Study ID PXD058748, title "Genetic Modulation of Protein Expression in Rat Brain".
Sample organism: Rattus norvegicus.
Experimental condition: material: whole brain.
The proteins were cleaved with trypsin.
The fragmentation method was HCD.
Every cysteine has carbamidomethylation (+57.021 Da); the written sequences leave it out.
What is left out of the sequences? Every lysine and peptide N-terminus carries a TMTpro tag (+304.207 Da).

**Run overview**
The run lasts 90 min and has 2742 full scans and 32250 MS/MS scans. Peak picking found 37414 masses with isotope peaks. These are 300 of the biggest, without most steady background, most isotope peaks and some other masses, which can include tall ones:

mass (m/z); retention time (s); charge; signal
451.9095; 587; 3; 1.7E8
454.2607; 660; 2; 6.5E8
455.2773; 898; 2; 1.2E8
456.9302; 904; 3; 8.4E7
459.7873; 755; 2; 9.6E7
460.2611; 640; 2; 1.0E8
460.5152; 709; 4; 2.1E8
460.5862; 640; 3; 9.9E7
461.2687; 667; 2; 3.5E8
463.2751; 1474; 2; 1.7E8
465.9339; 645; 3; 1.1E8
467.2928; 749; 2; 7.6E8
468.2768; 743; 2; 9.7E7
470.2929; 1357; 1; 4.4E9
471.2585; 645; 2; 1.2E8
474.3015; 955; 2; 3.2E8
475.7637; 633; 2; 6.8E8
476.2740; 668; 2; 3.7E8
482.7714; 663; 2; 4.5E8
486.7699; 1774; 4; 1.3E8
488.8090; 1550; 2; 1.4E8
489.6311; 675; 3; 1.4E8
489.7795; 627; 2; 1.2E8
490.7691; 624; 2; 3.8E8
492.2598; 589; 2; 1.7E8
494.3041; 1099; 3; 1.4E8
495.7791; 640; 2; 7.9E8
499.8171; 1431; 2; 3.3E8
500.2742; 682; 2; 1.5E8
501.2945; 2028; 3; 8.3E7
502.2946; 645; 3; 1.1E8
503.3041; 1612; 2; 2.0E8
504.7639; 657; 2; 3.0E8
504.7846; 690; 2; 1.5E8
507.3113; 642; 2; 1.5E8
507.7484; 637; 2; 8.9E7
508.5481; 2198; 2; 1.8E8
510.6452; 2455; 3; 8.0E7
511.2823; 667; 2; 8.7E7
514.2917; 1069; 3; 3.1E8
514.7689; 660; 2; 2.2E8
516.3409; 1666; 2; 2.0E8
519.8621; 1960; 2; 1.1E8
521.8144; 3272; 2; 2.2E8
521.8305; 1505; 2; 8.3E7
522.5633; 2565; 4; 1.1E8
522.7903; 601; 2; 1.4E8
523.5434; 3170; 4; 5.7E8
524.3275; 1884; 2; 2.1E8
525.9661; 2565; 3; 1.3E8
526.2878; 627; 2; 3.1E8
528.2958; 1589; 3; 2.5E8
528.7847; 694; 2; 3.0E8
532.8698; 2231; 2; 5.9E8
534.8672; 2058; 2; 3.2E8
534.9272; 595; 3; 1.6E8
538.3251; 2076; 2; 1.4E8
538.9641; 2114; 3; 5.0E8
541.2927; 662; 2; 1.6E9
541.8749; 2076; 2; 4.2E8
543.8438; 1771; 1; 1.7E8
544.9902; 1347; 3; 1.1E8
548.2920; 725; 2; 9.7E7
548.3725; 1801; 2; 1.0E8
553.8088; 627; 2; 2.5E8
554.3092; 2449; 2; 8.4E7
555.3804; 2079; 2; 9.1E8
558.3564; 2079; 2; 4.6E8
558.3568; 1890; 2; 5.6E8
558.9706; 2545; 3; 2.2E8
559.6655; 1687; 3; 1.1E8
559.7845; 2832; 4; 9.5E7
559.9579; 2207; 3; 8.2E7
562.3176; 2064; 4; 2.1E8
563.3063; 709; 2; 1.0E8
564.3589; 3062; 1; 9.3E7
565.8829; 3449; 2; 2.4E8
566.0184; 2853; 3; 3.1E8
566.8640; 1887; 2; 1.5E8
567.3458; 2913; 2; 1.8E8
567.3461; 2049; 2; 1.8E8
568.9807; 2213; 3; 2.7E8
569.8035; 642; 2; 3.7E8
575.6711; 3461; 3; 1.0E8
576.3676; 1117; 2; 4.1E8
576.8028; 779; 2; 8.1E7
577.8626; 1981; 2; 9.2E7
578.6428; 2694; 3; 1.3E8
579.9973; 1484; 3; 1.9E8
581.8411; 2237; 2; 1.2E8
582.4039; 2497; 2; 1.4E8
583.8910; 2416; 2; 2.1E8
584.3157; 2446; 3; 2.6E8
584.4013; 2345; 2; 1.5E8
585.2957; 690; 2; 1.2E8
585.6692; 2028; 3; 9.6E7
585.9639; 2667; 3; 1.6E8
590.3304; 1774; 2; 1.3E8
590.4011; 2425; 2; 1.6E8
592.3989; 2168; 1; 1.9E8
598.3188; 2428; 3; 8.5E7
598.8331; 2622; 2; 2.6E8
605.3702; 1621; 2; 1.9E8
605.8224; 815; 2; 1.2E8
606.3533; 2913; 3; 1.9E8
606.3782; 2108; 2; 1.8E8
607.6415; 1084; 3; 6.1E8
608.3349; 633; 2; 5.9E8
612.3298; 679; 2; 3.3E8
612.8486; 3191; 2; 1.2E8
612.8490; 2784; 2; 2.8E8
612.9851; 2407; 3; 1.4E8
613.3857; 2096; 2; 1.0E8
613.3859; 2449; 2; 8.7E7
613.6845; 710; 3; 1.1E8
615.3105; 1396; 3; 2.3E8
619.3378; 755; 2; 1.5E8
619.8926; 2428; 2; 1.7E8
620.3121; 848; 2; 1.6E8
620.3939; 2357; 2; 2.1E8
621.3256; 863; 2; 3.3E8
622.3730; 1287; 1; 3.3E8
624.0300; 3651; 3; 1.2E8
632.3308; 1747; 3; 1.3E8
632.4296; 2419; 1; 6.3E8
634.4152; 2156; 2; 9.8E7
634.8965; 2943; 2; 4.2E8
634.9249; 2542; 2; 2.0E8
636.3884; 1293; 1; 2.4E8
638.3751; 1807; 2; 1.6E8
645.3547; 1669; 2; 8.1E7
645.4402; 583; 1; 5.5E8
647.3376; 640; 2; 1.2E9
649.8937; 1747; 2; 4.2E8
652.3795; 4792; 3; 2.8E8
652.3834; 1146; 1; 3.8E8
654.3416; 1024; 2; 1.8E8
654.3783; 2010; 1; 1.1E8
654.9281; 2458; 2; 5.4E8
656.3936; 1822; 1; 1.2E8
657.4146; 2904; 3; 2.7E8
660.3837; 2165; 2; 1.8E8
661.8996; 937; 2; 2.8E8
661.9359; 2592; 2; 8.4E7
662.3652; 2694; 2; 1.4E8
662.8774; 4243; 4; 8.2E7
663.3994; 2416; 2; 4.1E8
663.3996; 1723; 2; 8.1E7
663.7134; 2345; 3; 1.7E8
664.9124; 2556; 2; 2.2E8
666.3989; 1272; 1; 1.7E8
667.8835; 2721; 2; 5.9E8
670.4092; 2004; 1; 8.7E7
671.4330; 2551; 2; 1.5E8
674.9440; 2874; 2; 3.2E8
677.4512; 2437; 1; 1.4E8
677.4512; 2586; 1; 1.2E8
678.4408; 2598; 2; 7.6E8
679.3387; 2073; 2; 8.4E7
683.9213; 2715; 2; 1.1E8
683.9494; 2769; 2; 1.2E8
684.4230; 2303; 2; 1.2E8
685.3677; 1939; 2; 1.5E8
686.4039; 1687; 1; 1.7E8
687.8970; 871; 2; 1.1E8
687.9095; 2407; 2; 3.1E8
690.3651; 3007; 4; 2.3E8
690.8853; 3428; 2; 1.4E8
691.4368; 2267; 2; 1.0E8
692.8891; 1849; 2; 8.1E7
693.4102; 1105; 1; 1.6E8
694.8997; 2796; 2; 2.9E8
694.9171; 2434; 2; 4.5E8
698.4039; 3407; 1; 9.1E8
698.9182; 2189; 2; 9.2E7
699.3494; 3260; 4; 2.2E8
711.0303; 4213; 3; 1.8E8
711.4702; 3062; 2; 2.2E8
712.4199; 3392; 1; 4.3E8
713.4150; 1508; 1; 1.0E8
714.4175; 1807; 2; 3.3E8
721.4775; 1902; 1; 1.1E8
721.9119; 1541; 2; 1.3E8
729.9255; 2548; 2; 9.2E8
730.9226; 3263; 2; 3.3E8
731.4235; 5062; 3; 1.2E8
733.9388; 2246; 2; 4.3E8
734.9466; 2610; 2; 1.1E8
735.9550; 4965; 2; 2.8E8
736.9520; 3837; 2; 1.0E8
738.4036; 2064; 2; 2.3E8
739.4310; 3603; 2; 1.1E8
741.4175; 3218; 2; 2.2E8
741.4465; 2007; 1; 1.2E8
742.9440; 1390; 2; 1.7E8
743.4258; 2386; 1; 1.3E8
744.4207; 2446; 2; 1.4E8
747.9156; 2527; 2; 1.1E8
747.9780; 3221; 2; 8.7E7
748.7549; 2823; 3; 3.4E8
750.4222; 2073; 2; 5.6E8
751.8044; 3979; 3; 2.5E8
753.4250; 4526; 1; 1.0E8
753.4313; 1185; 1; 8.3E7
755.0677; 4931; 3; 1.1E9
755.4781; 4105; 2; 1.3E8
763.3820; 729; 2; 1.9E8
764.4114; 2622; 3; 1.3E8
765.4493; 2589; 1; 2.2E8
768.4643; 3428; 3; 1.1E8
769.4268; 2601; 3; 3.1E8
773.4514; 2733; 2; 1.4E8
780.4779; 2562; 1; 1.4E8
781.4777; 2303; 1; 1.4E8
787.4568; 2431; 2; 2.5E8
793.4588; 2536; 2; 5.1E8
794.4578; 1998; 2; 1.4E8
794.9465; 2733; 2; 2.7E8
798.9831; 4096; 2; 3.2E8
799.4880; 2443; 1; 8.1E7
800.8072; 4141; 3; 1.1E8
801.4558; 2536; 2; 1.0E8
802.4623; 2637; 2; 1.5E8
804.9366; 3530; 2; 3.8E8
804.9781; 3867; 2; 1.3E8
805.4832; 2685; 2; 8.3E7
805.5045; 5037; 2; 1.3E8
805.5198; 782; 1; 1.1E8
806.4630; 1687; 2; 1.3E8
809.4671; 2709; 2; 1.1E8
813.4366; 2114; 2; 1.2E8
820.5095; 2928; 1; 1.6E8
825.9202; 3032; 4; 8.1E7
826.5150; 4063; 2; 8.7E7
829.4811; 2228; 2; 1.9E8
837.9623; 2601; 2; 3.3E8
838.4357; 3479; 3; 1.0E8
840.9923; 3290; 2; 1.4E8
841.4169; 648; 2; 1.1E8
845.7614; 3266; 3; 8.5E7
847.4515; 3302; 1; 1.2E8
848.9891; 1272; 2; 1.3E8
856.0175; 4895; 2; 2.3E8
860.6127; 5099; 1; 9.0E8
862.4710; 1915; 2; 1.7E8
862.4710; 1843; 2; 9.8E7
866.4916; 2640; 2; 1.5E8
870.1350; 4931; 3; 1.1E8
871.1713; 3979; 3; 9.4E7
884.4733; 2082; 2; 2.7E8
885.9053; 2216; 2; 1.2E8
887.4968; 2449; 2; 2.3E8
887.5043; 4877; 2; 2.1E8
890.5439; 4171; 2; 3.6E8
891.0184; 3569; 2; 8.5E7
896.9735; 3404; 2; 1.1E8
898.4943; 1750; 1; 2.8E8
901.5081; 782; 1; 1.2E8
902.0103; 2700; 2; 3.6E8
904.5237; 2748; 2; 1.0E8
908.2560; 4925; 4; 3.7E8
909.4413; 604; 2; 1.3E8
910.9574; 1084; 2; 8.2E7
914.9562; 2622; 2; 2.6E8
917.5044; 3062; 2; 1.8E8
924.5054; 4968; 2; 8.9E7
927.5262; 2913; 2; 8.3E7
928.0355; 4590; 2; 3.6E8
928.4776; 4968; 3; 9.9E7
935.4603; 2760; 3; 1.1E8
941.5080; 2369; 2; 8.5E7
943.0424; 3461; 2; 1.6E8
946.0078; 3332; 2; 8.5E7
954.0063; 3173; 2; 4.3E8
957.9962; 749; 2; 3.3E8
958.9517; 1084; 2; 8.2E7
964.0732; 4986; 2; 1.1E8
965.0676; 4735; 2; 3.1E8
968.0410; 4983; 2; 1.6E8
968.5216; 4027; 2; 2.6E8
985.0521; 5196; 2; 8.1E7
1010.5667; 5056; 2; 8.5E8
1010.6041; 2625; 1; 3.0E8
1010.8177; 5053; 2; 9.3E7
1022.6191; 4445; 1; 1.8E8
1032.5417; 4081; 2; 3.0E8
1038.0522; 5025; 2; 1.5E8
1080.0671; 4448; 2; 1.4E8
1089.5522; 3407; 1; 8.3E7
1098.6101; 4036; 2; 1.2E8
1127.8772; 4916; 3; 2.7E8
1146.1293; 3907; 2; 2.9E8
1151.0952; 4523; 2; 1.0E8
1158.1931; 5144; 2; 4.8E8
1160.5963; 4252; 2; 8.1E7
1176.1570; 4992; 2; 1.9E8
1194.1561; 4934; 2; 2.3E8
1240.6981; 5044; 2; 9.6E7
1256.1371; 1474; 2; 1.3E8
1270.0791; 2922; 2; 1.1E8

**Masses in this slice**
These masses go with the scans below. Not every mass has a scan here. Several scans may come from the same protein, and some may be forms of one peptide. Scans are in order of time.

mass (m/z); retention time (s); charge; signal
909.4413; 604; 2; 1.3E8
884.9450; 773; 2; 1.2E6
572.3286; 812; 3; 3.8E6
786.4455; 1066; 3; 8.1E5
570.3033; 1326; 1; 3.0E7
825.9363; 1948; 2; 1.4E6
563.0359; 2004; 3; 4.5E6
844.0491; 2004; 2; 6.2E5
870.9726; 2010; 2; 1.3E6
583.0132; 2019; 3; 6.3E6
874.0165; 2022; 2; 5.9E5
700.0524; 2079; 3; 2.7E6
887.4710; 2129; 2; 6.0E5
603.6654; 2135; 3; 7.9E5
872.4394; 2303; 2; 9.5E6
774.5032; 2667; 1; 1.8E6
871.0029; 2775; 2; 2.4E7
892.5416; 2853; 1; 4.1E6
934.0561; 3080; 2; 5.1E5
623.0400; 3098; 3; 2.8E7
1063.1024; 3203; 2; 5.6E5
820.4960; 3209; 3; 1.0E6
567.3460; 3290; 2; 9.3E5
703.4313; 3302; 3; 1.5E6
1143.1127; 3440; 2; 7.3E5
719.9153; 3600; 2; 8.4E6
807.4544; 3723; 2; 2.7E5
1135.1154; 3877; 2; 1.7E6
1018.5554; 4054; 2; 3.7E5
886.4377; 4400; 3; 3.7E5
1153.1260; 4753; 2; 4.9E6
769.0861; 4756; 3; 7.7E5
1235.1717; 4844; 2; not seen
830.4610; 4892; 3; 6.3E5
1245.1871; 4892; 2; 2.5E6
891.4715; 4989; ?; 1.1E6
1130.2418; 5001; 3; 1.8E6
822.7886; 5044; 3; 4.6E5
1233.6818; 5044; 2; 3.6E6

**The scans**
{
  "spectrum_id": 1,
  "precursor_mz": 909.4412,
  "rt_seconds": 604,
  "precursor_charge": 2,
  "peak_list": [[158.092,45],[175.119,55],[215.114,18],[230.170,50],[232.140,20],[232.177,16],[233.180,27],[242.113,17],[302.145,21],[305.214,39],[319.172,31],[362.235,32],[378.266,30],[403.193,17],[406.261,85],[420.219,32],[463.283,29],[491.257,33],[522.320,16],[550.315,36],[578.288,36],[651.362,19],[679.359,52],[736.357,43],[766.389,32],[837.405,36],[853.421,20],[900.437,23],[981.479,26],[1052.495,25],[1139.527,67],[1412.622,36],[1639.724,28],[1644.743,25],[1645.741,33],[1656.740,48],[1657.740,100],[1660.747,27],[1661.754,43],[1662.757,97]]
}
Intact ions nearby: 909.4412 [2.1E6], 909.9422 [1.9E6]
Assignment: TGSESSQTGTSATSGR (confidence 99%)
Assignments: b1 at 406.261, y1 at 175.119, b4 at 679.359, y1-17 at 158.092, y8 at 736.357, whole tag at 305.214, y15 at 1412.622, y6 at 578.288, y9 at 837.405, b3 at 550.315, y5 at 491.257, b5 at 766.389, y4 at 420.219, y3 at 319.172, a1 at 378.266, b2 at 463.283, b7 at 981.479, y11 at 1052.495, p-18^2+ at 900.437, y3-17 at 302.145, b6 at 853.421, y2 at 232.140, a4 at 651.362, y2-17 at 215.114, y4-17 at 403.193, a3 at 522.320

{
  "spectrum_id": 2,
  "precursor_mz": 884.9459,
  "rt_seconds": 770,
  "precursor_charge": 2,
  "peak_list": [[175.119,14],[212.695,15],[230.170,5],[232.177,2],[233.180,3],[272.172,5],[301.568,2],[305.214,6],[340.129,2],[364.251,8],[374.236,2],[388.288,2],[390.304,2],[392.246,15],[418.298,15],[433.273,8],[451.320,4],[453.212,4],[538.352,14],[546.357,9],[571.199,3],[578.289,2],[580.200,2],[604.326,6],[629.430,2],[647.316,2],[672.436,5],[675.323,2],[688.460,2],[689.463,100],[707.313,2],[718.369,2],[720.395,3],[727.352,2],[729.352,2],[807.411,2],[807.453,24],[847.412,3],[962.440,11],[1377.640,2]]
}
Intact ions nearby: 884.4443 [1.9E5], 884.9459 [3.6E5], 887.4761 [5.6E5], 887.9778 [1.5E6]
Assignment: SPDNEDPGDSK (confidence 99%)
Assignments: y5 at 807.453, b1 at 392.246, y2 at 538.352, b6 at 962.440, a1 at 364.251, b3 at 604.326, whole tag at 305.214, y1 at 451.320, internal-PDNED at 571.199, b5 at 847.412, y10 at 1377.640, b4 at 718.369

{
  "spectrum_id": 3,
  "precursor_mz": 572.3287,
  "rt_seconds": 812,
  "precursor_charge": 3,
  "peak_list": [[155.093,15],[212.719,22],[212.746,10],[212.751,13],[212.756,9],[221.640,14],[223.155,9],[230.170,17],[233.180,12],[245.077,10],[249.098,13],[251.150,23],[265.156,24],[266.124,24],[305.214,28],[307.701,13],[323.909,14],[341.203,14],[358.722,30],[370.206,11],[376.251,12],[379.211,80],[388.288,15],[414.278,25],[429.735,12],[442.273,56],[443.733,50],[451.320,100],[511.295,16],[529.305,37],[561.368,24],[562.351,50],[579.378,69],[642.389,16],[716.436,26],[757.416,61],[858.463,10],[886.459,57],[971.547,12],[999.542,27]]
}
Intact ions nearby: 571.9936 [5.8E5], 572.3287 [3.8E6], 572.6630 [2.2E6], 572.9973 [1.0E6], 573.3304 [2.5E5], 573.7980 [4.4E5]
Assignment: HSIDELHQK (confidence 99%)
Assignments: y1 at 451.320, b4^2+ at 379.211, y2 at 579.378, b4 at 757.416, b5 at 886.459, b1 at 442.273, y2-17 at 562.351, b5^2+ at 443.733, b2 at 529.305, y3^2+ at 358.722, whole tag at 305.214, b6 at 999.542, y3 at 716.436, a1 at 414.278, internal-HQ at 266.124, b2^2+ at 265.156, y2-18 at 561.368, internal-LH at 251.150, b2-18 at 511.295, b3 at 642.389, b1^2+ at 221.640, a6 at 971.547, b4-18^2+ at 370.206, a5 at 858.463, internal-DE at 245.077, internal-LH-28 at 223.155

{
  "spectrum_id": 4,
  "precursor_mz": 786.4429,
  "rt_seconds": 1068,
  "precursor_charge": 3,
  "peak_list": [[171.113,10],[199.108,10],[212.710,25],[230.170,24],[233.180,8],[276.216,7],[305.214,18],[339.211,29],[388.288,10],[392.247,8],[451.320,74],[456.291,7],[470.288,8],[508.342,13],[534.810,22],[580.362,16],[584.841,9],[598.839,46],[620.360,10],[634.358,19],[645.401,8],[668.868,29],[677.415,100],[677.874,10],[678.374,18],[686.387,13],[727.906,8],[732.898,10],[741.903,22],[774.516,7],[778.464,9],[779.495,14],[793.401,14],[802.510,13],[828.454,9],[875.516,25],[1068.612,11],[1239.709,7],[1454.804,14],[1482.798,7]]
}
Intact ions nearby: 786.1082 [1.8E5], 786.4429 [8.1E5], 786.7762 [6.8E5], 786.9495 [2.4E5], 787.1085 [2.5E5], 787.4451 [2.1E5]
Assignment: LRVEHEQASQPTPEK (confidence 99%)
Assignments: y3 at 677.415, y1 at 451.320, b7^2+ at 598.839, y3^2+ at 339.211, b9-18^2+ at 668.868, y5 at 875.516, b6^2+ at 534.810, b10^2+ at 741.903, b8^2+ at 634.358, whole tag at 305.214, y2 at 580.362, a10 at 1454.804, b4 at 802.510, b6 at 1068.612, b9^2+ at 677.874, b10-18^2+ at 732.898, internal-PT at 199.108, internal-PT-28 at 171.113, y4 at 778.464, b5^2+ at 470.288, b10 at 1482.798, a4 at 774.516

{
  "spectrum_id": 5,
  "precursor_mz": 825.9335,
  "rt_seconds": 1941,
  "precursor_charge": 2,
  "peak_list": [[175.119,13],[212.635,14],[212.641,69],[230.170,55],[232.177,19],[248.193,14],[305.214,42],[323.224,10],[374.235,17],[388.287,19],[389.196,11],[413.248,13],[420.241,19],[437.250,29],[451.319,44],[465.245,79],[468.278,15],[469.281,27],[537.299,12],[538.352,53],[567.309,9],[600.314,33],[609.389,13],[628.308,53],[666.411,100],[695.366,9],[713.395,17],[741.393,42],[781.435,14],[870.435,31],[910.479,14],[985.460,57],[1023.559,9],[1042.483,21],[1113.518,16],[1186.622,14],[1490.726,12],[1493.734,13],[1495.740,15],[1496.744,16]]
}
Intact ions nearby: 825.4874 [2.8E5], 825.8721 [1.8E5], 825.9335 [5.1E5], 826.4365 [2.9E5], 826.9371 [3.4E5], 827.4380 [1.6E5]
Assignment: CYLEDGASK (confidence 99%)
Assignments: y4 at 666.411, b1 at 465.245, b5 at 985.460, y2 at 538.352, b2 at 628.308, y1 at 451.319, b3 at 741.393, whole tag at 305.214, a2 at 600.314, b4 at 870.435, a1 at 437.250, b6 at 1042.483, a3 at 713.395, b7 at 1113.518, y5 at 781.435, y8 at 1186.622, y6 at 910.479, y3 at 609.389, y7 at 1023.559

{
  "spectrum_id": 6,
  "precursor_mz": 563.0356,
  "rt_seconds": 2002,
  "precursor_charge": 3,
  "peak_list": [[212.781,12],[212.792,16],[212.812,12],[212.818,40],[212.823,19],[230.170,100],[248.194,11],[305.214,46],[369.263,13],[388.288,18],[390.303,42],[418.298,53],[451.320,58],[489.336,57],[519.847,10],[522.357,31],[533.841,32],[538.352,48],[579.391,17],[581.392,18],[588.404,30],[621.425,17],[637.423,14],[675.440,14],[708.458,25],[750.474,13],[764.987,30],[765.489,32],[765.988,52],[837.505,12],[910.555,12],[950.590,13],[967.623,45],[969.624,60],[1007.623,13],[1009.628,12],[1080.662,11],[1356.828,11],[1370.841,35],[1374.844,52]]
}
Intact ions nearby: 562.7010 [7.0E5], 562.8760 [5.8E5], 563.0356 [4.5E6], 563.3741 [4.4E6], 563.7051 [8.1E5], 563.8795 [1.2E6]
Assignment: KLSEVAK (confidence 98%)
Assignments: y1 at 451.320, whole tag at 305.214, b4^2+ at 533.841, y2 at 522.357, y3 at 621.425, b1^2+ at 369.263, y4 at 750.474, y6 at 950.590, y5 at 837.505

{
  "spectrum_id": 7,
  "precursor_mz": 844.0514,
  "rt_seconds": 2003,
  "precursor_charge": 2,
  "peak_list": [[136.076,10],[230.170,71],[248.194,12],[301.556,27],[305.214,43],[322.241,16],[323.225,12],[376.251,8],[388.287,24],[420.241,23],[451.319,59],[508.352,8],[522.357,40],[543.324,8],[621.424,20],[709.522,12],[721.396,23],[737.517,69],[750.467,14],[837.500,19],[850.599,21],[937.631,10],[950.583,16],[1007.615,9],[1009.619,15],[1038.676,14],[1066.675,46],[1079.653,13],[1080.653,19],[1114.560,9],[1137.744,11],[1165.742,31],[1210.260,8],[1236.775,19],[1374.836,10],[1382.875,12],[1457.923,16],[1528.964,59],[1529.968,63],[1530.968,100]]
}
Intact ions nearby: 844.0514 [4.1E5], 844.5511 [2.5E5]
The same neutral mass as scan 6, at another charge and at about the same time. Recurring here: scan 6's y1, y2, y3, y4, y5 and y6.
Assignment: KLSEVAK (confidence 99%)
Assignments: b1 at 737.517, y1 at 451.319, b4 at 1066.675, whole tag at 305.214, y2 at 522.357, b5 at 1165.742, b2 at 850.599, y3 at 621.424, y5 at 837.500, b6 at 1236.775, y6 at 950.583, y4 at 750.467, a4 at 1038.676, a1 at 709.522, a5 at 1137.744, b3 at 937.631

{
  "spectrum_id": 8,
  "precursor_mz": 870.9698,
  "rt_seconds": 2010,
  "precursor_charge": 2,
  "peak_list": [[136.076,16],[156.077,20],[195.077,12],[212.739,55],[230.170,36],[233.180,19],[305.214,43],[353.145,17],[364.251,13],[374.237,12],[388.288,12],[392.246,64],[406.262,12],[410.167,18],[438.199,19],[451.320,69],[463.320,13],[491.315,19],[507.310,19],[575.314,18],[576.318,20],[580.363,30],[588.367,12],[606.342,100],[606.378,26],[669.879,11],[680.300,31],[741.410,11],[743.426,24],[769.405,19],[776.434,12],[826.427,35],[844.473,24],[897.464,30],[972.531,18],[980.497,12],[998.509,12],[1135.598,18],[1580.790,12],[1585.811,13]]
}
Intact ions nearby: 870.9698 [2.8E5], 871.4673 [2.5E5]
Assignment: SVDYGATYEK (confidence 99%)
Assignments: b3 at 606.342, y1 at 451.320, b1 at 392.246, whole tag at 305.214, b5 at 826.427, y2 at 580.363, b6 at 897.464, y4 at 844.473, y3 at 743.426, b4 at 769.405, b2 at 491.315, y7 at 1135.598, y6 at 972.531, imm(Y) at 136.076, a1 at 364.251, a2 at 463.320, b7 at 998.509, b7-18 at 980.497, a4 at 741.410

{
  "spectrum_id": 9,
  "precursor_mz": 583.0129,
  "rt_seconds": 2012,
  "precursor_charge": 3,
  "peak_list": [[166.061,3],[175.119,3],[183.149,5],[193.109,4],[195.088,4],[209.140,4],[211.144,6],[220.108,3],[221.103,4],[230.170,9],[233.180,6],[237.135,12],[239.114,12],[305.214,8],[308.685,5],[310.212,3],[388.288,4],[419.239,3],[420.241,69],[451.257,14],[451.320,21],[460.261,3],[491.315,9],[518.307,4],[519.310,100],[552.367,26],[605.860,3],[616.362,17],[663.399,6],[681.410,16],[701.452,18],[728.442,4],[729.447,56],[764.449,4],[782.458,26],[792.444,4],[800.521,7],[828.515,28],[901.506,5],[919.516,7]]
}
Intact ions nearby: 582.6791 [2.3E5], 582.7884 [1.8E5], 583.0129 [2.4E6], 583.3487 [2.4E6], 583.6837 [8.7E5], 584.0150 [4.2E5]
Assignment: DVPIVHTETK (confidence 99%)
Assignments: b2 at 519.310, b1 at 420.241, b4 at 729.447, b5 at 828.515, y2 at 552.367, y4 at 782.458, y1 at 451.320, a4 at 701.452, b3 at 616.362, y3 at 681.410, y5-18^2+ at 451.257, internal-VH at 237.135, internal-HT at 239.114, a2 at 491.315, whole tag at 305.214, y5 at 919.516, a5 at 800.521, internal-PI at 211.144, y3-18 at 663.399, internal-PI-28 at 183.149, y5-18 at 901.506, y4-18 at 764.449, internal-HT-18 at 221.103, internal-VH-28 at 209.140, y5^2+ at 460.261, y8-18^2+ at 605.860, internal-VPI at 310.212

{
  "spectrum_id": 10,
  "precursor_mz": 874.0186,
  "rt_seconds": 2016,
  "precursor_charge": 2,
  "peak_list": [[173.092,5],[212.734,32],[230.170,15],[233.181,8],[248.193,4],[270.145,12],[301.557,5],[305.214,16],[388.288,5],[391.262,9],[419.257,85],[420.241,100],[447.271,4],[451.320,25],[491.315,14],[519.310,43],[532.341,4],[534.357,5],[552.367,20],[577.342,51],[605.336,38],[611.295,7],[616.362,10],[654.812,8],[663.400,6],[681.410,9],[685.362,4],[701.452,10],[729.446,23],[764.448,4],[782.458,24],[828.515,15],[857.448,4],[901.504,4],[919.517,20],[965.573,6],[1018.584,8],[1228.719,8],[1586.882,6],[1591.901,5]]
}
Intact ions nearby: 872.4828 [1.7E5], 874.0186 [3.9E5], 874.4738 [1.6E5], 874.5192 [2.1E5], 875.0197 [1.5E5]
Same neutral mass as scan 9, in a different charge state and at about the same time. Recurring here: scan 9's b3, b4, b5, y1, y2, y3, y4 and y5.
Assignment: DVPIVHTETK (confidence 99%)
Assignments: b1 at 420.241, b2 at 519.310, y1 at 451.320, y4 at 782.458, b4 at 729.446, y2 at 552.367, y5 at 919.517, whole tag at 305.214, b5 at 828.515, a2 at 491.315, a4 at 701.452, b3 at 616.362, y3 at 681.410, y6 at 1018.584, y8 at 1228.719, b6 at 965.573, y3-18 at 663.400, y2-18 at 534.357, internal-PIVH at 447.271, y5-18 at 901.504, y4-18 at 764.448

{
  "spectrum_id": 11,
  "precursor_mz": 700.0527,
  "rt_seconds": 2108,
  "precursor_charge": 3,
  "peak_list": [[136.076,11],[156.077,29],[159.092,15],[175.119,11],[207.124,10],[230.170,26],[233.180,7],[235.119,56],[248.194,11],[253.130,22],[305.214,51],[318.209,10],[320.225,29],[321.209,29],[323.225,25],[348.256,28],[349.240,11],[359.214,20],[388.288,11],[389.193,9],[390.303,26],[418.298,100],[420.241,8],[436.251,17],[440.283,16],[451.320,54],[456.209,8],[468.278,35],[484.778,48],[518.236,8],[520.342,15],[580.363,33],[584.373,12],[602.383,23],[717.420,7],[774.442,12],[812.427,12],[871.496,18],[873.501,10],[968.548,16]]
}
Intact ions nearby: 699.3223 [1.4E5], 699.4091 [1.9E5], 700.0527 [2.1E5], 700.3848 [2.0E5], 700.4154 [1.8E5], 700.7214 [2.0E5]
Assignment: LPSVGDQEPPGHEK (confidence 99%)
Assignments: b1 at 418.298, y1 at 451.320, whole tag at 305.214, y6^2+ at 484.778, y2 at 580.363, a1 at 390.303, b3 at 602.383, y3^2+ at 359.214, y5 at 871.496, y5^2+ at 436.251, y6 at 968.548, y4 at 774.442, b3-18 at 584.373, b6 at 873.501, internal-PPGH at 389.193, internal-PSVGD at 456.209, internal-PPGHE at 518.236, y3 at 717.420

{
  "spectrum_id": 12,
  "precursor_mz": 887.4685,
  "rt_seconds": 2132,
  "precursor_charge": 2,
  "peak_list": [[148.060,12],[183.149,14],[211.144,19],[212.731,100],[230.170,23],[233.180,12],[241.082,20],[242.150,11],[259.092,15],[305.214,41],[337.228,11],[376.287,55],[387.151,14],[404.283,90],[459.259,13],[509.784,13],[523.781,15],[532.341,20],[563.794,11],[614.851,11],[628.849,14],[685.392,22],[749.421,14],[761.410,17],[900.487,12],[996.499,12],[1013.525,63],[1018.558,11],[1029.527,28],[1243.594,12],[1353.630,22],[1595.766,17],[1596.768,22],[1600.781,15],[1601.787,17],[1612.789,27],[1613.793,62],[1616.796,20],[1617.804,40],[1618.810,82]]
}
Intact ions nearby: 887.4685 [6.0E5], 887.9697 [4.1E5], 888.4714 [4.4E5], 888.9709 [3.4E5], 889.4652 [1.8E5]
Assignment: VQGGDREPLLQEE (confidence 99%)
Assignments: b1 at 404.283, y8 at 1013.525, a1 at 376.287, whole tag at 305.214, b7-17 at 1029.527, b10^2+ at 685.392, y12-17 at 1353.630, b2 at 532.341, internal-PL at 211.144, b5 at 761.410, b7^2+ at 523.781, y2-18 at 259.092, internal-PL-28 at 183.149, y3-18 at 387.151, b9^2+ at 628.849, b11^2+ at 749.421, b6^2+ at 459.259, y1 at 148.060, y8-17 at 996.499, b6-17 at 900.487, b8-17^2+ at 563.794, internal-LQ at 242.150

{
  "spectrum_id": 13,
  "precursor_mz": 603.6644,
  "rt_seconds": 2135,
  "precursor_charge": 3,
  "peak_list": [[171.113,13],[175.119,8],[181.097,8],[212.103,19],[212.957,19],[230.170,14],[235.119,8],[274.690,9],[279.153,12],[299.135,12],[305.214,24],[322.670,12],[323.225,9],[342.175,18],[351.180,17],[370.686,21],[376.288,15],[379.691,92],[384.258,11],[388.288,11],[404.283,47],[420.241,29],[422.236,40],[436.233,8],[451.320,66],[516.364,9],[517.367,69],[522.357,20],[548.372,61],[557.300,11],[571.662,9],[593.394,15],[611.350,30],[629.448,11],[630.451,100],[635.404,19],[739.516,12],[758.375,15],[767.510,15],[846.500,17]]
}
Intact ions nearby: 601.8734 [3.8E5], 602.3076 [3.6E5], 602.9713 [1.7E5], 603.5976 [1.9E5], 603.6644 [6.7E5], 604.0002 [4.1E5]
Assignment: DHSGGIVDICK (confidence 99%)
Assignments: b5^2+ at 379.691, y1 at 451.320, y2 at 611.350, b1 at 420.241, whole tag at 305.214, b5-18^2+ at 370.686, b4-18^2+ at 342.175, b4^2+ at 351.180, b5 at 758.375, b3^2+ at 322.670, b2^2+ at 279.153, b2 at 557.300, b6^2+ at 436.233
Probably co-isolated: VILHPTPNSPK, 3+, precursor 604.37. Ions: b2 at 517.367, y2 at 548.372, b3 at 630.451, y3 at 635.404, b4 at 767.510, y5 at 846.500

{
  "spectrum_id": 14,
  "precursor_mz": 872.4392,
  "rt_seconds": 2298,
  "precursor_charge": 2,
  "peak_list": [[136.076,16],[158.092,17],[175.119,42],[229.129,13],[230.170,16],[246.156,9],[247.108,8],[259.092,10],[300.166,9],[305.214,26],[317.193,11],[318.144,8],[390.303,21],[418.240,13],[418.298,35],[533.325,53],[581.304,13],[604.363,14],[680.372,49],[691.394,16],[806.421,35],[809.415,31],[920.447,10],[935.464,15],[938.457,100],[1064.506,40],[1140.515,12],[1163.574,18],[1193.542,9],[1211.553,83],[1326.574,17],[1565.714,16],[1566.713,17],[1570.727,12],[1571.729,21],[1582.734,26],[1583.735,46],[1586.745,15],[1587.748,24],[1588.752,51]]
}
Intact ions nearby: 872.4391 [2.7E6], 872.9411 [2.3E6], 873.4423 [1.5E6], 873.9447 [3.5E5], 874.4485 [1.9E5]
Assignment: LDASDEEVYTAAR (confidence 99%)
Assignments: y8 at 938.457, y11 at 1211.553, b2 at 533.325, y6 at 680.372, y1 at 175.119, b7 at 1064.506, b5 at 806.421, b1 at 418.298, y7 at 809.415, whole tag at 305.214, a1 at 390.303, b8 at 1163.574, y12 at 1326.574, y1-17 at 158.092, b4 at 691.394, imm(Y) at 136.076, b6 at 935.464, b3 at 604.363, y2-17 at 229.129, y5 at 581.304, y4 at 418.240, y10 at 1140.515, y3 at 317.193, internal-EE at 259.092, y8-18 at 920.447, y2 at 246.156, y3-17 at 300.166, y11-18 at 1193.542

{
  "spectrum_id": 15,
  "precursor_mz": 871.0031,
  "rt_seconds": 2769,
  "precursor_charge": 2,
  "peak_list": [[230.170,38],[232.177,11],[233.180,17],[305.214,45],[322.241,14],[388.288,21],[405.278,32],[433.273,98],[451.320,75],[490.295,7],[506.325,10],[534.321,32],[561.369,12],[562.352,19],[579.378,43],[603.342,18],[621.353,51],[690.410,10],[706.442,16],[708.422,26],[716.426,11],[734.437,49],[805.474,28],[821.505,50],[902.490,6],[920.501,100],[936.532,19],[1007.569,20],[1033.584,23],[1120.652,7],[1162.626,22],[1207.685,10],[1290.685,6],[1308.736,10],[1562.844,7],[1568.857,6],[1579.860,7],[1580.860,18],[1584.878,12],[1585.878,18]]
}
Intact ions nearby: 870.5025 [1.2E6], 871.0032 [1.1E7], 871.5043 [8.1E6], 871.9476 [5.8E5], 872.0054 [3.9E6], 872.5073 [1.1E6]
Assignment: QTSLADLEQK (confidence 99%)
Assignments: b6 at 920.501, b1 at 433.273, y1 at 451.320, b3 at 621.353, y4 at 821.505, b4 at 734.437, whole tag at 305.214, y2 at 579.378, b2 at 534.321, a1 at 405.278, b5 at 805.474, y3 at 708.422, b7 at 1033.584, b8 at 1162.626, y6 at 1007.569, y2-17 at 562.352, y5 at 936.532, b3-18 at 603.342, a4 at 706.442, y2-18 at 561.369, b4-18 at 716.426, y9 at 1308.736, a2 at 506.325, y3-18 at 690.410, y8 at 1207.685, y7 at 1120.652, b6-18 at 902.490, b9 at 1290.685

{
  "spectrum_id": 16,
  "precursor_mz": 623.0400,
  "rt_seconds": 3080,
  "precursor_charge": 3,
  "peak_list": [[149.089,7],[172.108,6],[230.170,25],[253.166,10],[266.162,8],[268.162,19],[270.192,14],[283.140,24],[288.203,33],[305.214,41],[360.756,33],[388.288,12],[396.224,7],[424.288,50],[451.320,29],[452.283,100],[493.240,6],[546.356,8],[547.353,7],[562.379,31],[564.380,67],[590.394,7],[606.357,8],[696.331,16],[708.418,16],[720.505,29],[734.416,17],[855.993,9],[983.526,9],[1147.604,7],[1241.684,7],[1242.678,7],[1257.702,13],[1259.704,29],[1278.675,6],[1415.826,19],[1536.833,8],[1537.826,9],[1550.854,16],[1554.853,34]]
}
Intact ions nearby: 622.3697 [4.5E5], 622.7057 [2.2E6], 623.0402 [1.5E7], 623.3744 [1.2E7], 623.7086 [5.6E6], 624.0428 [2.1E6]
Assignment: FPGQLNADLRK (confidence 99%)
Assignments: b1 at 452.283, a1 at 424.288, whole tag at 305.214, y3^2+ at 360.756, y3 at 720.505, y1 at 451.320, internal-PGQ at 283.140, y10 at 1415.826, b4 at 734.416, y10^2+ at 708.418, b3 at 606.357, internal-PGQL at 396.224, y2-17 at 590.394, b8 at 1147.604, b9-18 at 1242.678

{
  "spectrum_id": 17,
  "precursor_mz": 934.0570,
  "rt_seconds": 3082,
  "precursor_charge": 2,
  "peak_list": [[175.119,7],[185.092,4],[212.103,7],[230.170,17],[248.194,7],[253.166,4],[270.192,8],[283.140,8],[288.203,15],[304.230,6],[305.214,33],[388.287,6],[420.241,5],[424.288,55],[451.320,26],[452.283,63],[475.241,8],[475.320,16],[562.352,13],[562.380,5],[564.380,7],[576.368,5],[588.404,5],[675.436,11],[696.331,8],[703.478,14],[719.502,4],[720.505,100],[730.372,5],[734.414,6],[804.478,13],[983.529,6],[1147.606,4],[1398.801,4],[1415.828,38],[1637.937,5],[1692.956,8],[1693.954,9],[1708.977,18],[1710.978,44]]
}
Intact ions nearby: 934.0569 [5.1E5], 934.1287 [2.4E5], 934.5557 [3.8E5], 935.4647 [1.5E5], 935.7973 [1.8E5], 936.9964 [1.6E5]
The same neutral mass as scan 16, in a different charge state and at about the same time. The peaks in common include scan 16's b1, b4, b8, y1, y3 and y10.
Assignment: FPGQLNADLRK (confidence 90%)
Assignments: y3 at 720.505, b1 at 452.283, a1 at 424.288, y10 at 1415.828, whole tag at 305.214, y1 at 451.320, y3-17 at 703.478, internal-PGQ at 283.140, internal-LR at 270.192, b4 at 734.414, b8 at 1147.606

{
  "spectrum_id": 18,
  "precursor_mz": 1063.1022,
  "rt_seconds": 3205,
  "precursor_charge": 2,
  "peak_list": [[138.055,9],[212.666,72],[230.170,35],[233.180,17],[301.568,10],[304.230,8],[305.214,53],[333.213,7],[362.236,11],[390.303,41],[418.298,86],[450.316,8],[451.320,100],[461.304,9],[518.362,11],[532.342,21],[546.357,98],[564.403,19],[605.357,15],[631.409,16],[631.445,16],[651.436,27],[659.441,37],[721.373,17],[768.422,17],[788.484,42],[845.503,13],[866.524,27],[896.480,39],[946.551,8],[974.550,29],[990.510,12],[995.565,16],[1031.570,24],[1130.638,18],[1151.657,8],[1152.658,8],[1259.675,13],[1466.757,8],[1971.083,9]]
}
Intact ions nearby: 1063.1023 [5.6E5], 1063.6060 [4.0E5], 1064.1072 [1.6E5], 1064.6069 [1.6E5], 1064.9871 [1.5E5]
Assignment: LQIEGEGVESQSIK (confidence 99%)
Assignments: y1 at 451.320, b2 at 546.357, b1 at 418.298, whole tag at 305.214, b4 at 788.484, a1 at 390.303, b3 at 659.441, b6 at 974.550, y3 at 651.436, y5 at 866.524, b7 at 1031.570, y2 at 564.403, b8 at 1130.638, y6 at 995.565, a3 at 631.445, b5 at 845.503, b9 at 1259.675, a2 at 518.362, y8 isotope at 1152.658, y8 at 1151.657, y11 at 1466.757, a6 at 946.551

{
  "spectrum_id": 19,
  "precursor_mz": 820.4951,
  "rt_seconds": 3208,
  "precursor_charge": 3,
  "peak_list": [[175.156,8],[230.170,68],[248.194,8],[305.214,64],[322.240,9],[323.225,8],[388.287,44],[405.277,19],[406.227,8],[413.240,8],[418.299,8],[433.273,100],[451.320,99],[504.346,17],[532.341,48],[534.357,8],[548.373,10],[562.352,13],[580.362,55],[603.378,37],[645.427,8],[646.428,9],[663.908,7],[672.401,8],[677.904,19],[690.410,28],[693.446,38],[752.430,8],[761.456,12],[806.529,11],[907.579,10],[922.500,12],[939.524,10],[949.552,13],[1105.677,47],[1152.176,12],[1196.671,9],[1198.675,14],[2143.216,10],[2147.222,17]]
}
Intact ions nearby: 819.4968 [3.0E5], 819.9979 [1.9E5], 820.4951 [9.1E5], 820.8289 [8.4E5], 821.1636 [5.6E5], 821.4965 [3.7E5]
Assignment: QVASMTKPTTIIEK (confidence 99%)
Assignments: b1 at 433.273, y1 at 451.320, whole tag at 305.214, y2 at 580.362, b2 at 532.341, y7 at 1105.677, y3 at 693.446, b3 at 603.378, b4 at 690.410, b7^2+ at 677.904, a1 at 405.277, a2 at 504.346, y2-18 at 562.352, b6 at 922.500, y4 at 806.529, y5 at 907.579, internal-PTTI at 413.240, b4-18 at 672.401, internal-SMTK at 752.430, internal-TK at 534.357

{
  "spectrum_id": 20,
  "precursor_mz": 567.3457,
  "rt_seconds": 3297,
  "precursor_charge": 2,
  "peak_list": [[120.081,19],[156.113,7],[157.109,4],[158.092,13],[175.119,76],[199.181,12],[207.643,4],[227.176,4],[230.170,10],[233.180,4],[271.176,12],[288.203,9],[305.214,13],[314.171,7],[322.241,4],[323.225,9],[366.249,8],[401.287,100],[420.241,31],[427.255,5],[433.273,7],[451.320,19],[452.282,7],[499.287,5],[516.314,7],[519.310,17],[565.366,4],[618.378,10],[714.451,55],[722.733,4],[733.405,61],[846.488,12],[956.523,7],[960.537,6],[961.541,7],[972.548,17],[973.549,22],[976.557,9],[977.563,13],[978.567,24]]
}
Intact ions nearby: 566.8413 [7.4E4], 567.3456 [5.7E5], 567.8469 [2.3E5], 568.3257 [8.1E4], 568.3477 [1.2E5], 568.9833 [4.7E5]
Assignment: DVVDLIR (confidence 80%) or DVVDLLR (confidence 5%)
These differ only by I and L, which have the same mass.
Assignments for the leading candidate: y3 at 401.287, y1 at 175.119, b4 at 733.405, y6 at 714.451, b1 at 420.241, b2 at 519.310, whole tag at 305.214, y1-17 at 158.092, y2-17 at 271.176, b5 at 846.488, internal-LI-28 at 199.181, b3 at 618.378, y2 at 288.203, y4 at 516.314, internal-VVD at 314.171, internal-VVDL at 427.255, y4-17 at 499.287, y1-18 at 157.109, internal-LI at 227.176

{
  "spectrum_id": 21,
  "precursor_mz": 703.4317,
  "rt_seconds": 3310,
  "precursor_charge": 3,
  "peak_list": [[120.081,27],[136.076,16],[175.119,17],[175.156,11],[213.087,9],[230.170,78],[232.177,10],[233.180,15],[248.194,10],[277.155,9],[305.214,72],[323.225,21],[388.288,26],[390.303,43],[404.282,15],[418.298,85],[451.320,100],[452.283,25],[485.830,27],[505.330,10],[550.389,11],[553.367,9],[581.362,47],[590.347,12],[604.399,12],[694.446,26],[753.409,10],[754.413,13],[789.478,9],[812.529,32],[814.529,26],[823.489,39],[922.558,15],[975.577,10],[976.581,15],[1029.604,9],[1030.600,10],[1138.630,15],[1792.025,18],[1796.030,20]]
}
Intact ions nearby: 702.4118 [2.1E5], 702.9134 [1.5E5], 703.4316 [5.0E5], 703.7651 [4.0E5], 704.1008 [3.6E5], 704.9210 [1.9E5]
Assignment: LYLEVTDSKK (confidence 99%)
Assignments: y1 at 451.320, b1 at 418.298, whole tag at 305.214, b2 at 581.362, a1 at 390.303, b4 at 823.489, y3^2+ at 485.830, b3 at 694.446, imm(Y) at 136.076, b7 at 1138.630, b5 at 922.558, a2 at 553.367, internal-YL at 277.155

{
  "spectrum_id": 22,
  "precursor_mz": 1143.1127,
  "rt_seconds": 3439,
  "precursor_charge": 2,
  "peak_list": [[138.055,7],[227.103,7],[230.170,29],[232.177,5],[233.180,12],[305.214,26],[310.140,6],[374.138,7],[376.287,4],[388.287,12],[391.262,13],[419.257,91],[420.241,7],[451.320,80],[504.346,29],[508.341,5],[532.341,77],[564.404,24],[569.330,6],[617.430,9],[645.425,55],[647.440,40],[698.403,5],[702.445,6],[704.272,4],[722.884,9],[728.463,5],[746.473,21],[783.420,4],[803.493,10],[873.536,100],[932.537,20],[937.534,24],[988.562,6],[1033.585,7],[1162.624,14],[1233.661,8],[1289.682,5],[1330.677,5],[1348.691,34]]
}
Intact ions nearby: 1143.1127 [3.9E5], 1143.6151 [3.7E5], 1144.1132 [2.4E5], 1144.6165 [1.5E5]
Assignment: NLLTGETEADPEM(ox)IK (confidence 99%)
Assignments: y5-64 at 873.536, b1 at 419.257, y1 at 451.320, b2 at 532.341, b3 at 645.425, y3-64 at 647.440, b10 at 1348.691, a2 at 504.346, whole tag at 305.214, y5 at 937.534, y2 at 564.404, b4 at 746.473, b6 at 932.537, b8 at 1162.624, a1 at 391.262, b5 at 803.493, a3 at 617.430, b9 at 1233.661, internal-PEM(ox) at 374.138, internal-PE at 227.103, b7 at 1033.585, y6-64 at 988.562, y9-64 at 1289.682, b10-18 at 1330.677, b4-18 at 728.463

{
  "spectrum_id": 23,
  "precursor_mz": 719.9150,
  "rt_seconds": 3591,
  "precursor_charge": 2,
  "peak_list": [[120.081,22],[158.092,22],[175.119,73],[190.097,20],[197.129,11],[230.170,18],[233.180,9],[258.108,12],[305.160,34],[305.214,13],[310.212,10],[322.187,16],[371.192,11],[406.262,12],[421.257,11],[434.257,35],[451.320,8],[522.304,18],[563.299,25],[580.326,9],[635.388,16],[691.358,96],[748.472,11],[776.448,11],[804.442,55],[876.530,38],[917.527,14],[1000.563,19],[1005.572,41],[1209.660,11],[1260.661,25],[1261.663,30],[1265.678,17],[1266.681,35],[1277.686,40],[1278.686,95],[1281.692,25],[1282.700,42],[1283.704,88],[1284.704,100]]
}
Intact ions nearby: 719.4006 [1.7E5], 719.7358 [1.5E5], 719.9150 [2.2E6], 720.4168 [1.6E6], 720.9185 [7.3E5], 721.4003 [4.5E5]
Assignment: EEQIITVFR (confidence 99%)
Assignments: b3 at 691.358, y1 at 175.119, b4 at 804.442, y8 at 1005.572, y7 at 876.530, b1 at 434.257, y2-17 at 305.160, b2 at 563.299, imm(F) at 120.081, y1-17 at 158.092, b6-18 at 1000.563, y4 at 522.304, y2 at 322.187, y5 at 635.388, b5 at 917.527, whole tag at 305.214, a1 at 406.262, internal-EQ at 258.108, a4 at 776.448, y3 at 421.257, y6 at 748.472, internal-EQI at 371.192

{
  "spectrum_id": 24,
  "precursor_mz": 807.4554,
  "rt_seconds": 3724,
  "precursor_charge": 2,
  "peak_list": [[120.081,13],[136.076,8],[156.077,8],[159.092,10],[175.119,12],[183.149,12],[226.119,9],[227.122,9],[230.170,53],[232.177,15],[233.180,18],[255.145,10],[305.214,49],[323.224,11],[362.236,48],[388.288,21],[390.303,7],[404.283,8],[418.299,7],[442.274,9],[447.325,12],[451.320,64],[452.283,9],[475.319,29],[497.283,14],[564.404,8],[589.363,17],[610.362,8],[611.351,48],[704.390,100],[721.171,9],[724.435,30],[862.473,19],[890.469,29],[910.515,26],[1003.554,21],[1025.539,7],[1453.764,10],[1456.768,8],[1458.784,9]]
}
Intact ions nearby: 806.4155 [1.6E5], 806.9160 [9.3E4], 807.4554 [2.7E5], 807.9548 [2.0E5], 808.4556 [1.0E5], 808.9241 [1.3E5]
Assignment: GINDWLCK (confidence 99%)
Assignments: b4 at 704.390, y1 at 451.320, whole tag at 305.214, b1 at 362.236, y2 at 611.351, y3 at 724.435, b2 at 475.319, b5 at 890.469, y4 at 910.515, b6 at 1003.554, a5 at 862.473, b3 at 589.363, a2 at 447.325, imm(W) at 159.092, y5 at 1025.539

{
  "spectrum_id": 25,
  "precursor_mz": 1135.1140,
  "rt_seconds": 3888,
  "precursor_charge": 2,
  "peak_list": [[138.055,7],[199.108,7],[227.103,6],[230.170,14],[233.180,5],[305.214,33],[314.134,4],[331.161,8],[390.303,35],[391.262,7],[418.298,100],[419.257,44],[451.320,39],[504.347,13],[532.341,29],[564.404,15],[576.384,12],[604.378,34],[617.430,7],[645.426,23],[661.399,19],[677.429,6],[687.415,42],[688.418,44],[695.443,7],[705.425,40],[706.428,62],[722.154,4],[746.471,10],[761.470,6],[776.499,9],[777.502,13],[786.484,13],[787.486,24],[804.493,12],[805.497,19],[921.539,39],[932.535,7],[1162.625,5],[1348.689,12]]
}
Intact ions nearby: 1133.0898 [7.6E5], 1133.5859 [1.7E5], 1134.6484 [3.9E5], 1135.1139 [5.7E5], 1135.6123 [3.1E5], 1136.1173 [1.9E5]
Compared with scan 22, the neutral mass is about 16.00 Da lighter. Shared peaks include scan 22's b2, b3, b4, b6, b8, b10, y1 and y2. Moved by the same mass: scan 22's y5 to 921.539.
Assignment: NLLTGETEADPEMIK (confidence 99%)
Assignments: b1 at 419.257, y5 at 921.539, y1 at 451.320, whole tag at 305.214, b2 at 532.341, b3 at 645.426, y2 at 564.404, a2 at 504.347, b10 at 1348.689, b4 at 746.471, b6 at 932.535, a1 at 391.262, y3 at 695.443, a3 at 617.430, y3-18 at 677.429, b8 at 1162.625

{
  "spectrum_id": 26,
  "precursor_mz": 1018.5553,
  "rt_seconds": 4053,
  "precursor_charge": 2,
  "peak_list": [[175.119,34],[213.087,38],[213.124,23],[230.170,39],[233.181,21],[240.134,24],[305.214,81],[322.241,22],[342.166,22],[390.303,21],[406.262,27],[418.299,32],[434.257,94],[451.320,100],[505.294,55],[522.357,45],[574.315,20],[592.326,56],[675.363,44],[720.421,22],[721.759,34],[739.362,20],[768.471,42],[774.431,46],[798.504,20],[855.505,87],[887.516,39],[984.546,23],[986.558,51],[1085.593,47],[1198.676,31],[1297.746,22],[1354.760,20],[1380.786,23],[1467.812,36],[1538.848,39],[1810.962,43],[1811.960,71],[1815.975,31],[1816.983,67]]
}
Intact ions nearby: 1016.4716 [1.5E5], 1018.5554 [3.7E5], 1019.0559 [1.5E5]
Assignment: EASM(ox)VITESPAALQLR (confidence 99%)
Assignments: b1 at 434.257, y8 at 855.505, whole tag at 305.214, b3 at 592.326, b2 at 505.294, p-64^2+ at 986.558, y10 at 1085.593, b5-64 at 774.431, b4-64 at 675.363, y7 at 768.471, y15-64 at 1538.848, b6-64 at 887.516, y14-64 at 1467.812, y1 at 175.119, y11 at 1198.676, a1 at 406.262, internal-PAA at 240.134, y13-64 at 1380.786, y9 at 984.546, y12 at 1297.746, b4 at 739.362, b3-18 at 574.315

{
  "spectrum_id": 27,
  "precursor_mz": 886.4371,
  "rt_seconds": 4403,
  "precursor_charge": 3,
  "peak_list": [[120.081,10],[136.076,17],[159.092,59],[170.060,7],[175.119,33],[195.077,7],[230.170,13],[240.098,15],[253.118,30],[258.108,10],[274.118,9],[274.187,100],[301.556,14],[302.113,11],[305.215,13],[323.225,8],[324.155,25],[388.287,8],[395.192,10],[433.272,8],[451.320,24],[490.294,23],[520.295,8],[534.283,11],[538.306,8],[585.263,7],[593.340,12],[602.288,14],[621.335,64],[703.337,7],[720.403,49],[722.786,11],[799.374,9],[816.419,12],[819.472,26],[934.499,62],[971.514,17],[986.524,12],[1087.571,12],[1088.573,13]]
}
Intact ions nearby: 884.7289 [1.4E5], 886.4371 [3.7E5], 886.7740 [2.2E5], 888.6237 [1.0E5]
Assignment: GAGMVVDWEQETGLLM(ox)SSGDVR (confidence 90%)
Assignments: y2 at 274.187, b4 at 621.335, b7 at 934.499, imm(W) at 159.092, b5 at 720.403, y1 at 175.119, b6 at 819.472, b3 at 490.294, internal-EQ-18 at 240.098, y6-18 at 602.288, y11-64 isotope at 1088.573, whole tag at 305.215, a4 at 593.340, y8-64 at 816.419, y10-64 at 986.524, y11-64 at 1087.571, internal-DW at 302.113, internal-EQ at 258.108, internal-DW-28 at 274.118, b2 at 433.272, y7-64 at 703.337

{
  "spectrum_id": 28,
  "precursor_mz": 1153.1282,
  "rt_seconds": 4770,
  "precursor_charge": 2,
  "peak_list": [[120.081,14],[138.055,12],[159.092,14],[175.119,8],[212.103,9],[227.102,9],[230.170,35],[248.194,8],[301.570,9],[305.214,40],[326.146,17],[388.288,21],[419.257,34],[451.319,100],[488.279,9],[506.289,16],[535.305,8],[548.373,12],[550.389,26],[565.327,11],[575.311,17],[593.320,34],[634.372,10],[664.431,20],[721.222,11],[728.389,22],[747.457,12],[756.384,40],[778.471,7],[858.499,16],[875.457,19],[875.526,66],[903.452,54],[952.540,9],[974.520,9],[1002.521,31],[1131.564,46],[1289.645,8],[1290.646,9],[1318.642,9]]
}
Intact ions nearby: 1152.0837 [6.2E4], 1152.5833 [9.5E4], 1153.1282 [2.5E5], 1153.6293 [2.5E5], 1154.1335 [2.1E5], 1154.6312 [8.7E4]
Assignment: NSSYFVEWIPNNVK (confidence 99%)
Assignments: y1 at 451.319, y5 at 875.526, b5 at 903.452, b7 at 1131.564, whole tag at 305.214, b4 at 756.384, b3 at 593.320, b1 at 419.257, b6 at 1002.521, y2 at 550.389, a4 at 728.389, y3 at 664.431, a5 at 875.457, internal-PNN at 326.146, b3-18 at 575.311, y5-17 at 858.499, b2 at 506.289, imm(F) at 120.081, imm(W) at 159.092, a3 at 565.327, internal-PN at 212.103, a6 at 974.520, b2-18 at 488.279, y4 at 778.471

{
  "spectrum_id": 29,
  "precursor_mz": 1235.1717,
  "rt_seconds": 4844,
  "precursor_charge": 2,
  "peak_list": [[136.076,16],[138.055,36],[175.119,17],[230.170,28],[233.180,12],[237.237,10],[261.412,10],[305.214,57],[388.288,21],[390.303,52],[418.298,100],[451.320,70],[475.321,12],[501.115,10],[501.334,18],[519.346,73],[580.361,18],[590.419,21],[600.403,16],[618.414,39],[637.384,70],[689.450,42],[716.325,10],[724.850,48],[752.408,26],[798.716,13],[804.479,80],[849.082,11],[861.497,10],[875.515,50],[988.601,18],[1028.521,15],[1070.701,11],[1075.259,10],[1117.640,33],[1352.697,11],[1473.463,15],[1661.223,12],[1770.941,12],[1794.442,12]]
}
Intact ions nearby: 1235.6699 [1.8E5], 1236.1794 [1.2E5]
Assignment: LTVADALEPVQFEDGEK (confidence 99%)
Assignments: b1 at 418.298, b5 at 804.479, b2 at 519.346, y3 at 637.384, y1 at 451.320, whole tag at 305.214, a1 at 390.303, b6 at 875.515, b4 at 689.450, b3 at 618.414, b8 at 1117.640, y4 at 752.408, a3 at 590.419, b7 at 988.601, y2 at 580.361, b2-18 at 501.334, b3-18 at 600.403, y6 at 1028.521, y9 at 1352.697, internal-PVQFED at 716.325

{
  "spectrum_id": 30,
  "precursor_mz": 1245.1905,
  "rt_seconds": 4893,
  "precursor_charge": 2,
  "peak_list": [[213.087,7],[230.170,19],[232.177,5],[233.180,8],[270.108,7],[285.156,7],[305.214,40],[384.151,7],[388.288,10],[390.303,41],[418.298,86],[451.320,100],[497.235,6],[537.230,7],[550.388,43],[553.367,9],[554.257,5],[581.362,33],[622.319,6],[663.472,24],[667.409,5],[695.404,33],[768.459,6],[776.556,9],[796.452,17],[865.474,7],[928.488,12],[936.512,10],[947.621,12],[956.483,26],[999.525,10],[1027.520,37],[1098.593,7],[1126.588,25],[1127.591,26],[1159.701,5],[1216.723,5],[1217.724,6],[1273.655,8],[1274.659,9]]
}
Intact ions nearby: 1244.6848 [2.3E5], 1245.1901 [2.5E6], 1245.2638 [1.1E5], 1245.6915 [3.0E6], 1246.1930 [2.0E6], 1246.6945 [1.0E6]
Assignment: LYNTCAVFGPDGNLLVK (confidence 99%)
Assignments: y1 at 451.320, b1 at 418.298, y2 at 550.388, a1 at 390.303, whole tag at 305.214, b6 at 1027.520, b3 at 695.404, b2 at 581.362, b5 at 956.483, b7 isotope at 1127.591, b7 at 1126.588, y3 at 663.472, b4 at 796.452, a5 at 928.488, y6 at 947.621, a6 at 999.525, y4 at 776.556, a2 at 553.367, b8 isotope at 1274.659, b8 at 1273.655, internal-GPD at 270.108, internal-PDGN at 384.151, internal-PD at 213.087, internal-GNL at 285.156, a7 at 1098.593, internal-PDGNL at 497.235, a4 at 768.459, y9 isotope at 1217.724, a3 at 667.409, y9 at 1216.723, y8 at 1159.701

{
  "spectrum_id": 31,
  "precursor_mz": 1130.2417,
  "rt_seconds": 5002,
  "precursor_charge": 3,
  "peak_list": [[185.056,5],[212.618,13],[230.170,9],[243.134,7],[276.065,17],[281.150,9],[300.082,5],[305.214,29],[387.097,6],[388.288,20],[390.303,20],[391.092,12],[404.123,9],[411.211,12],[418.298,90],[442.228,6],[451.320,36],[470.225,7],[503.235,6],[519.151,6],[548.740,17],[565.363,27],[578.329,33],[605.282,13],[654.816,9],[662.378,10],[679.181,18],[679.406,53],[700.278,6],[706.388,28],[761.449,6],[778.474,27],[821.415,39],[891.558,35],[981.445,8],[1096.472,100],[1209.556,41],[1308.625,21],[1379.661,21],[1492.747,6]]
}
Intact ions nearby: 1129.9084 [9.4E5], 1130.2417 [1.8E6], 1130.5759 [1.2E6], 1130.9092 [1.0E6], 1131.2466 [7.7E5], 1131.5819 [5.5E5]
Assignment: ICQDCDLVALLEDDSGM(ox)ELLVNNK (confidence 90%)
Assignments: b6 at 1096.472, b1 at 418.298, y3 at 679.406, b7 at 1209.556, b4 at 821.415, y1 at 451.320, y5 at 891.558, b2 at 578.329, whole tag at 305.214, b3 at 706.388, y2 at 565.363, y4 at 778.474, b8 at 1308.625, b9 at 1379.661, a1 at 390.303, internal-DC at 276.065, internal-DCD at 391.092, y3-17 at 662.378, internal-CQD at 404.123, b5 at 981.445, internal-LE at 243.134, internal-QDCD at 519.151, b10 at 1492.747, y4-17 at 761.449

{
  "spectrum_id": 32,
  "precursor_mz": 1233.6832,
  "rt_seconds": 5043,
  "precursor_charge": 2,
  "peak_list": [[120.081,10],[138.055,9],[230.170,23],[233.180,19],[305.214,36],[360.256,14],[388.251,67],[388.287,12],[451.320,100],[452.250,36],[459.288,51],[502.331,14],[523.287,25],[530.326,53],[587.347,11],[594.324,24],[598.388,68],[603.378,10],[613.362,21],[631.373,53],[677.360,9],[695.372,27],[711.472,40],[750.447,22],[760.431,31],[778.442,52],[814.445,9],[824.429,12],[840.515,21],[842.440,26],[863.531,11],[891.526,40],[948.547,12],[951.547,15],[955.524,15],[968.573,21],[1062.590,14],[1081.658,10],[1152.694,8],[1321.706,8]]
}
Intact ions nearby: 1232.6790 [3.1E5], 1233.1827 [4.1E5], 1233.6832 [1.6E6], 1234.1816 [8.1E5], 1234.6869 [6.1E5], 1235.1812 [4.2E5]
Assignment: M(ox)AATFIGNSTAIQELFK (confidence 85%) or MSATFIGNSTAIQELFK (confidence 10%)
More than one peptide fits the precursor and some of the fragments.
Assignments for the leading candidate: y1 at 451.320, y2 at 598.388, b3-64 at 530.326, b4-64 at 631.373, b5-64 at 778.442, b2-64 at 459.288, y3 at 711.472, b6-64 at 891.526, b1 at 452.250, whole tag at 305.214, b4 at 695.372, b5 at 842.440, b2 at 523.287, b3 at 594.324, y5 at 968.573, y4 at 840.515, y5-17 at 951.547, b6 at 955.524, b8-64 at 1062.590, b5-18 at 824.429, b7-64 at 948.547, y6 at 1081.658, imm(F) at 120.081, a5 at 814.445, b4-18 at 677.360, b11-64 at 1321.706, y7 at 1152.694

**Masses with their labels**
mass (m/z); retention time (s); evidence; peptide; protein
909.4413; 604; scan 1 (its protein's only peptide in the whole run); TGSESSQTGTSATSGR; Eif4b (rests on one peptide)
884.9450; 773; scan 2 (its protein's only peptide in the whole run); SPDNEDPGDSK; Golph3l (rests on one peptide)
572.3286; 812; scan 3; HSIDELHQK; Sphkap
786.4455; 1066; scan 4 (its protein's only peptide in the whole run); LRVEHEQASQPTPEK; Dtna (rests on one peptide)
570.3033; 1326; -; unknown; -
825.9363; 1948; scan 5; CYLEDGASK; Negr1
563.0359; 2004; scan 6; KLSEVAK; Nit2
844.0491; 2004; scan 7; KLSEVAK; Nit2
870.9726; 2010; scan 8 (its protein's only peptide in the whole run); SVDYGATYEK; Sorcs3 (rests on one peptide)
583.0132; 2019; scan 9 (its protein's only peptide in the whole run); DVPIVHTETK; Epb41 (rests on one peptide)
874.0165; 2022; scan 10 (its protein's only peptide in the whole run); DVPIVHTETK; Epb41 (rests on one peptide)
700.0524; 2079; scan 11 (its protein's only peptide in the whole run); LPSVGDQEPPGHEK; Slc7a11 (rests on one peptide)
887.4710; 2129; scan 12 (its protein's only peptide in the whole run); VQGGDREPLLQEE; Rnf112 (rests on one peptide)
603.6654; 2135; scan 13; DHSGGIVDICK; Lactb2
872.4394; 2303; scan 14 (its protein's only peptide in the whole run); LDASDEEVYTAAR; Abcb8 (rests on one peptide)
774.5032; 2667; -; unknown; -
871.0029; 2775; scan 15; QTSLADLEQK; Bsn
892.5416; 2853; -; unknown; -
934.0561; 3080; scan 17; FPGQLNADLRK; Tubb3 (or a close relative)
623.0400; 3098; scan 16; FPGQLNADLRK; Tubb3 (or a close relative)
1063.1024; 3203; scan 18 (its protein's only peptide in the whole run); LQIEGEGVESQSIK; Samd12 (rests on one peptide)
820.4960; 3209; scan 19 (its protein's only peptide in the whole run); QVASMTKPTTIIEK; Fabp3 (rests on one peptide)
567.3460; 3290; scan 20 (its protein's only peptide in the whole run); DVVDLIR (I or L uncertain); Hk2 (or a close relative) (rests on one peptide)
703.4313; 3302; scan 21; LYLEVTDSKK; Uso1
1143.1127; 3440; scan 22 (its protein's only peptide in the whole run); NLLTGETEADPEM(ox)IK; Clptm1 (rests on one peptide)
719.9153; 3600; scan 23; EEQIITVFR; Lactb2
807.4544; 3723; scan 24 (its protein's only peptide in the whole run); GINDWLCK; Hhatl (rests on one peptide)
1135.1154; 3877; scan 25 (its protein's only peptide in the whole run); NLLTGETEADPEMIK; Clptm1 (rests on one peptide)
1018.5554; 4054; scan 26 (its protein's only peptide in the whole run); EASM(ox)VITESPAALQLR; Stom (rests on one peptide)
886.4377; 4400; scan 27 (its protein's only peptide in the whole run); GAGMVVDWEQETGLLM(ox)SSGDVR; Rptor (rests on one peptide)
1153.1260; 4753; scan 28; NSSYFVEWIPNNVK; Tubb3 (or a close relative)
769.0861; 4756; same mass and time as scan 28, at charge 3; NSSYFVEWIPNNVK; Tubb3 (or a close relative)
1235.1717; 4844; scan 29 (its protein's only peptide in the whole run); LTVADALEPVQFEDGEK; Prkar1b (rests on one peptide)
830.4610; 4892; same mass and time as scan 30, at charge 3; LYNTCAVFGPDGNLLVK; Nit2
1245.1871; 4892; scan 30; LYNTCAVFGPDGNLLVK; Nit2
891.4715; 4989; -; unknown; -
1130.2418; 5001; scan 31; ICQDCDLVALLEDDSGM(ox)ELLVNNK; Ubr4
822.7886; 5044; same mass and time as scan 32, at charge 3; M(ox)AATFIGNSTAIQELFK; a variant or close relative of Tubb3
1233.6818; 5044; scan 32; M(ox)AATFIGNSTAIQELFK; a variant or close relative of Tubb3

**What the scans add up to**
- Scans 6, 7 and 30: 2 peptides of Omega-amidase NIT2 (Nit2, Q497B0). These scans cover residues 68-74 and 93-109 of its 276 residues.
- Scans 13 and 23: 2 peptides of Endoribonuclease LACTB2 (Lactb2, Q561R9). These scans cover residues 81-91 and 221-229 of its 288 residues.
- Scans 16, 17, 28 and 32: 3 peptides of Tubulin beta-3 chain (Tubb3, Q4QRB4) or of its close relatives.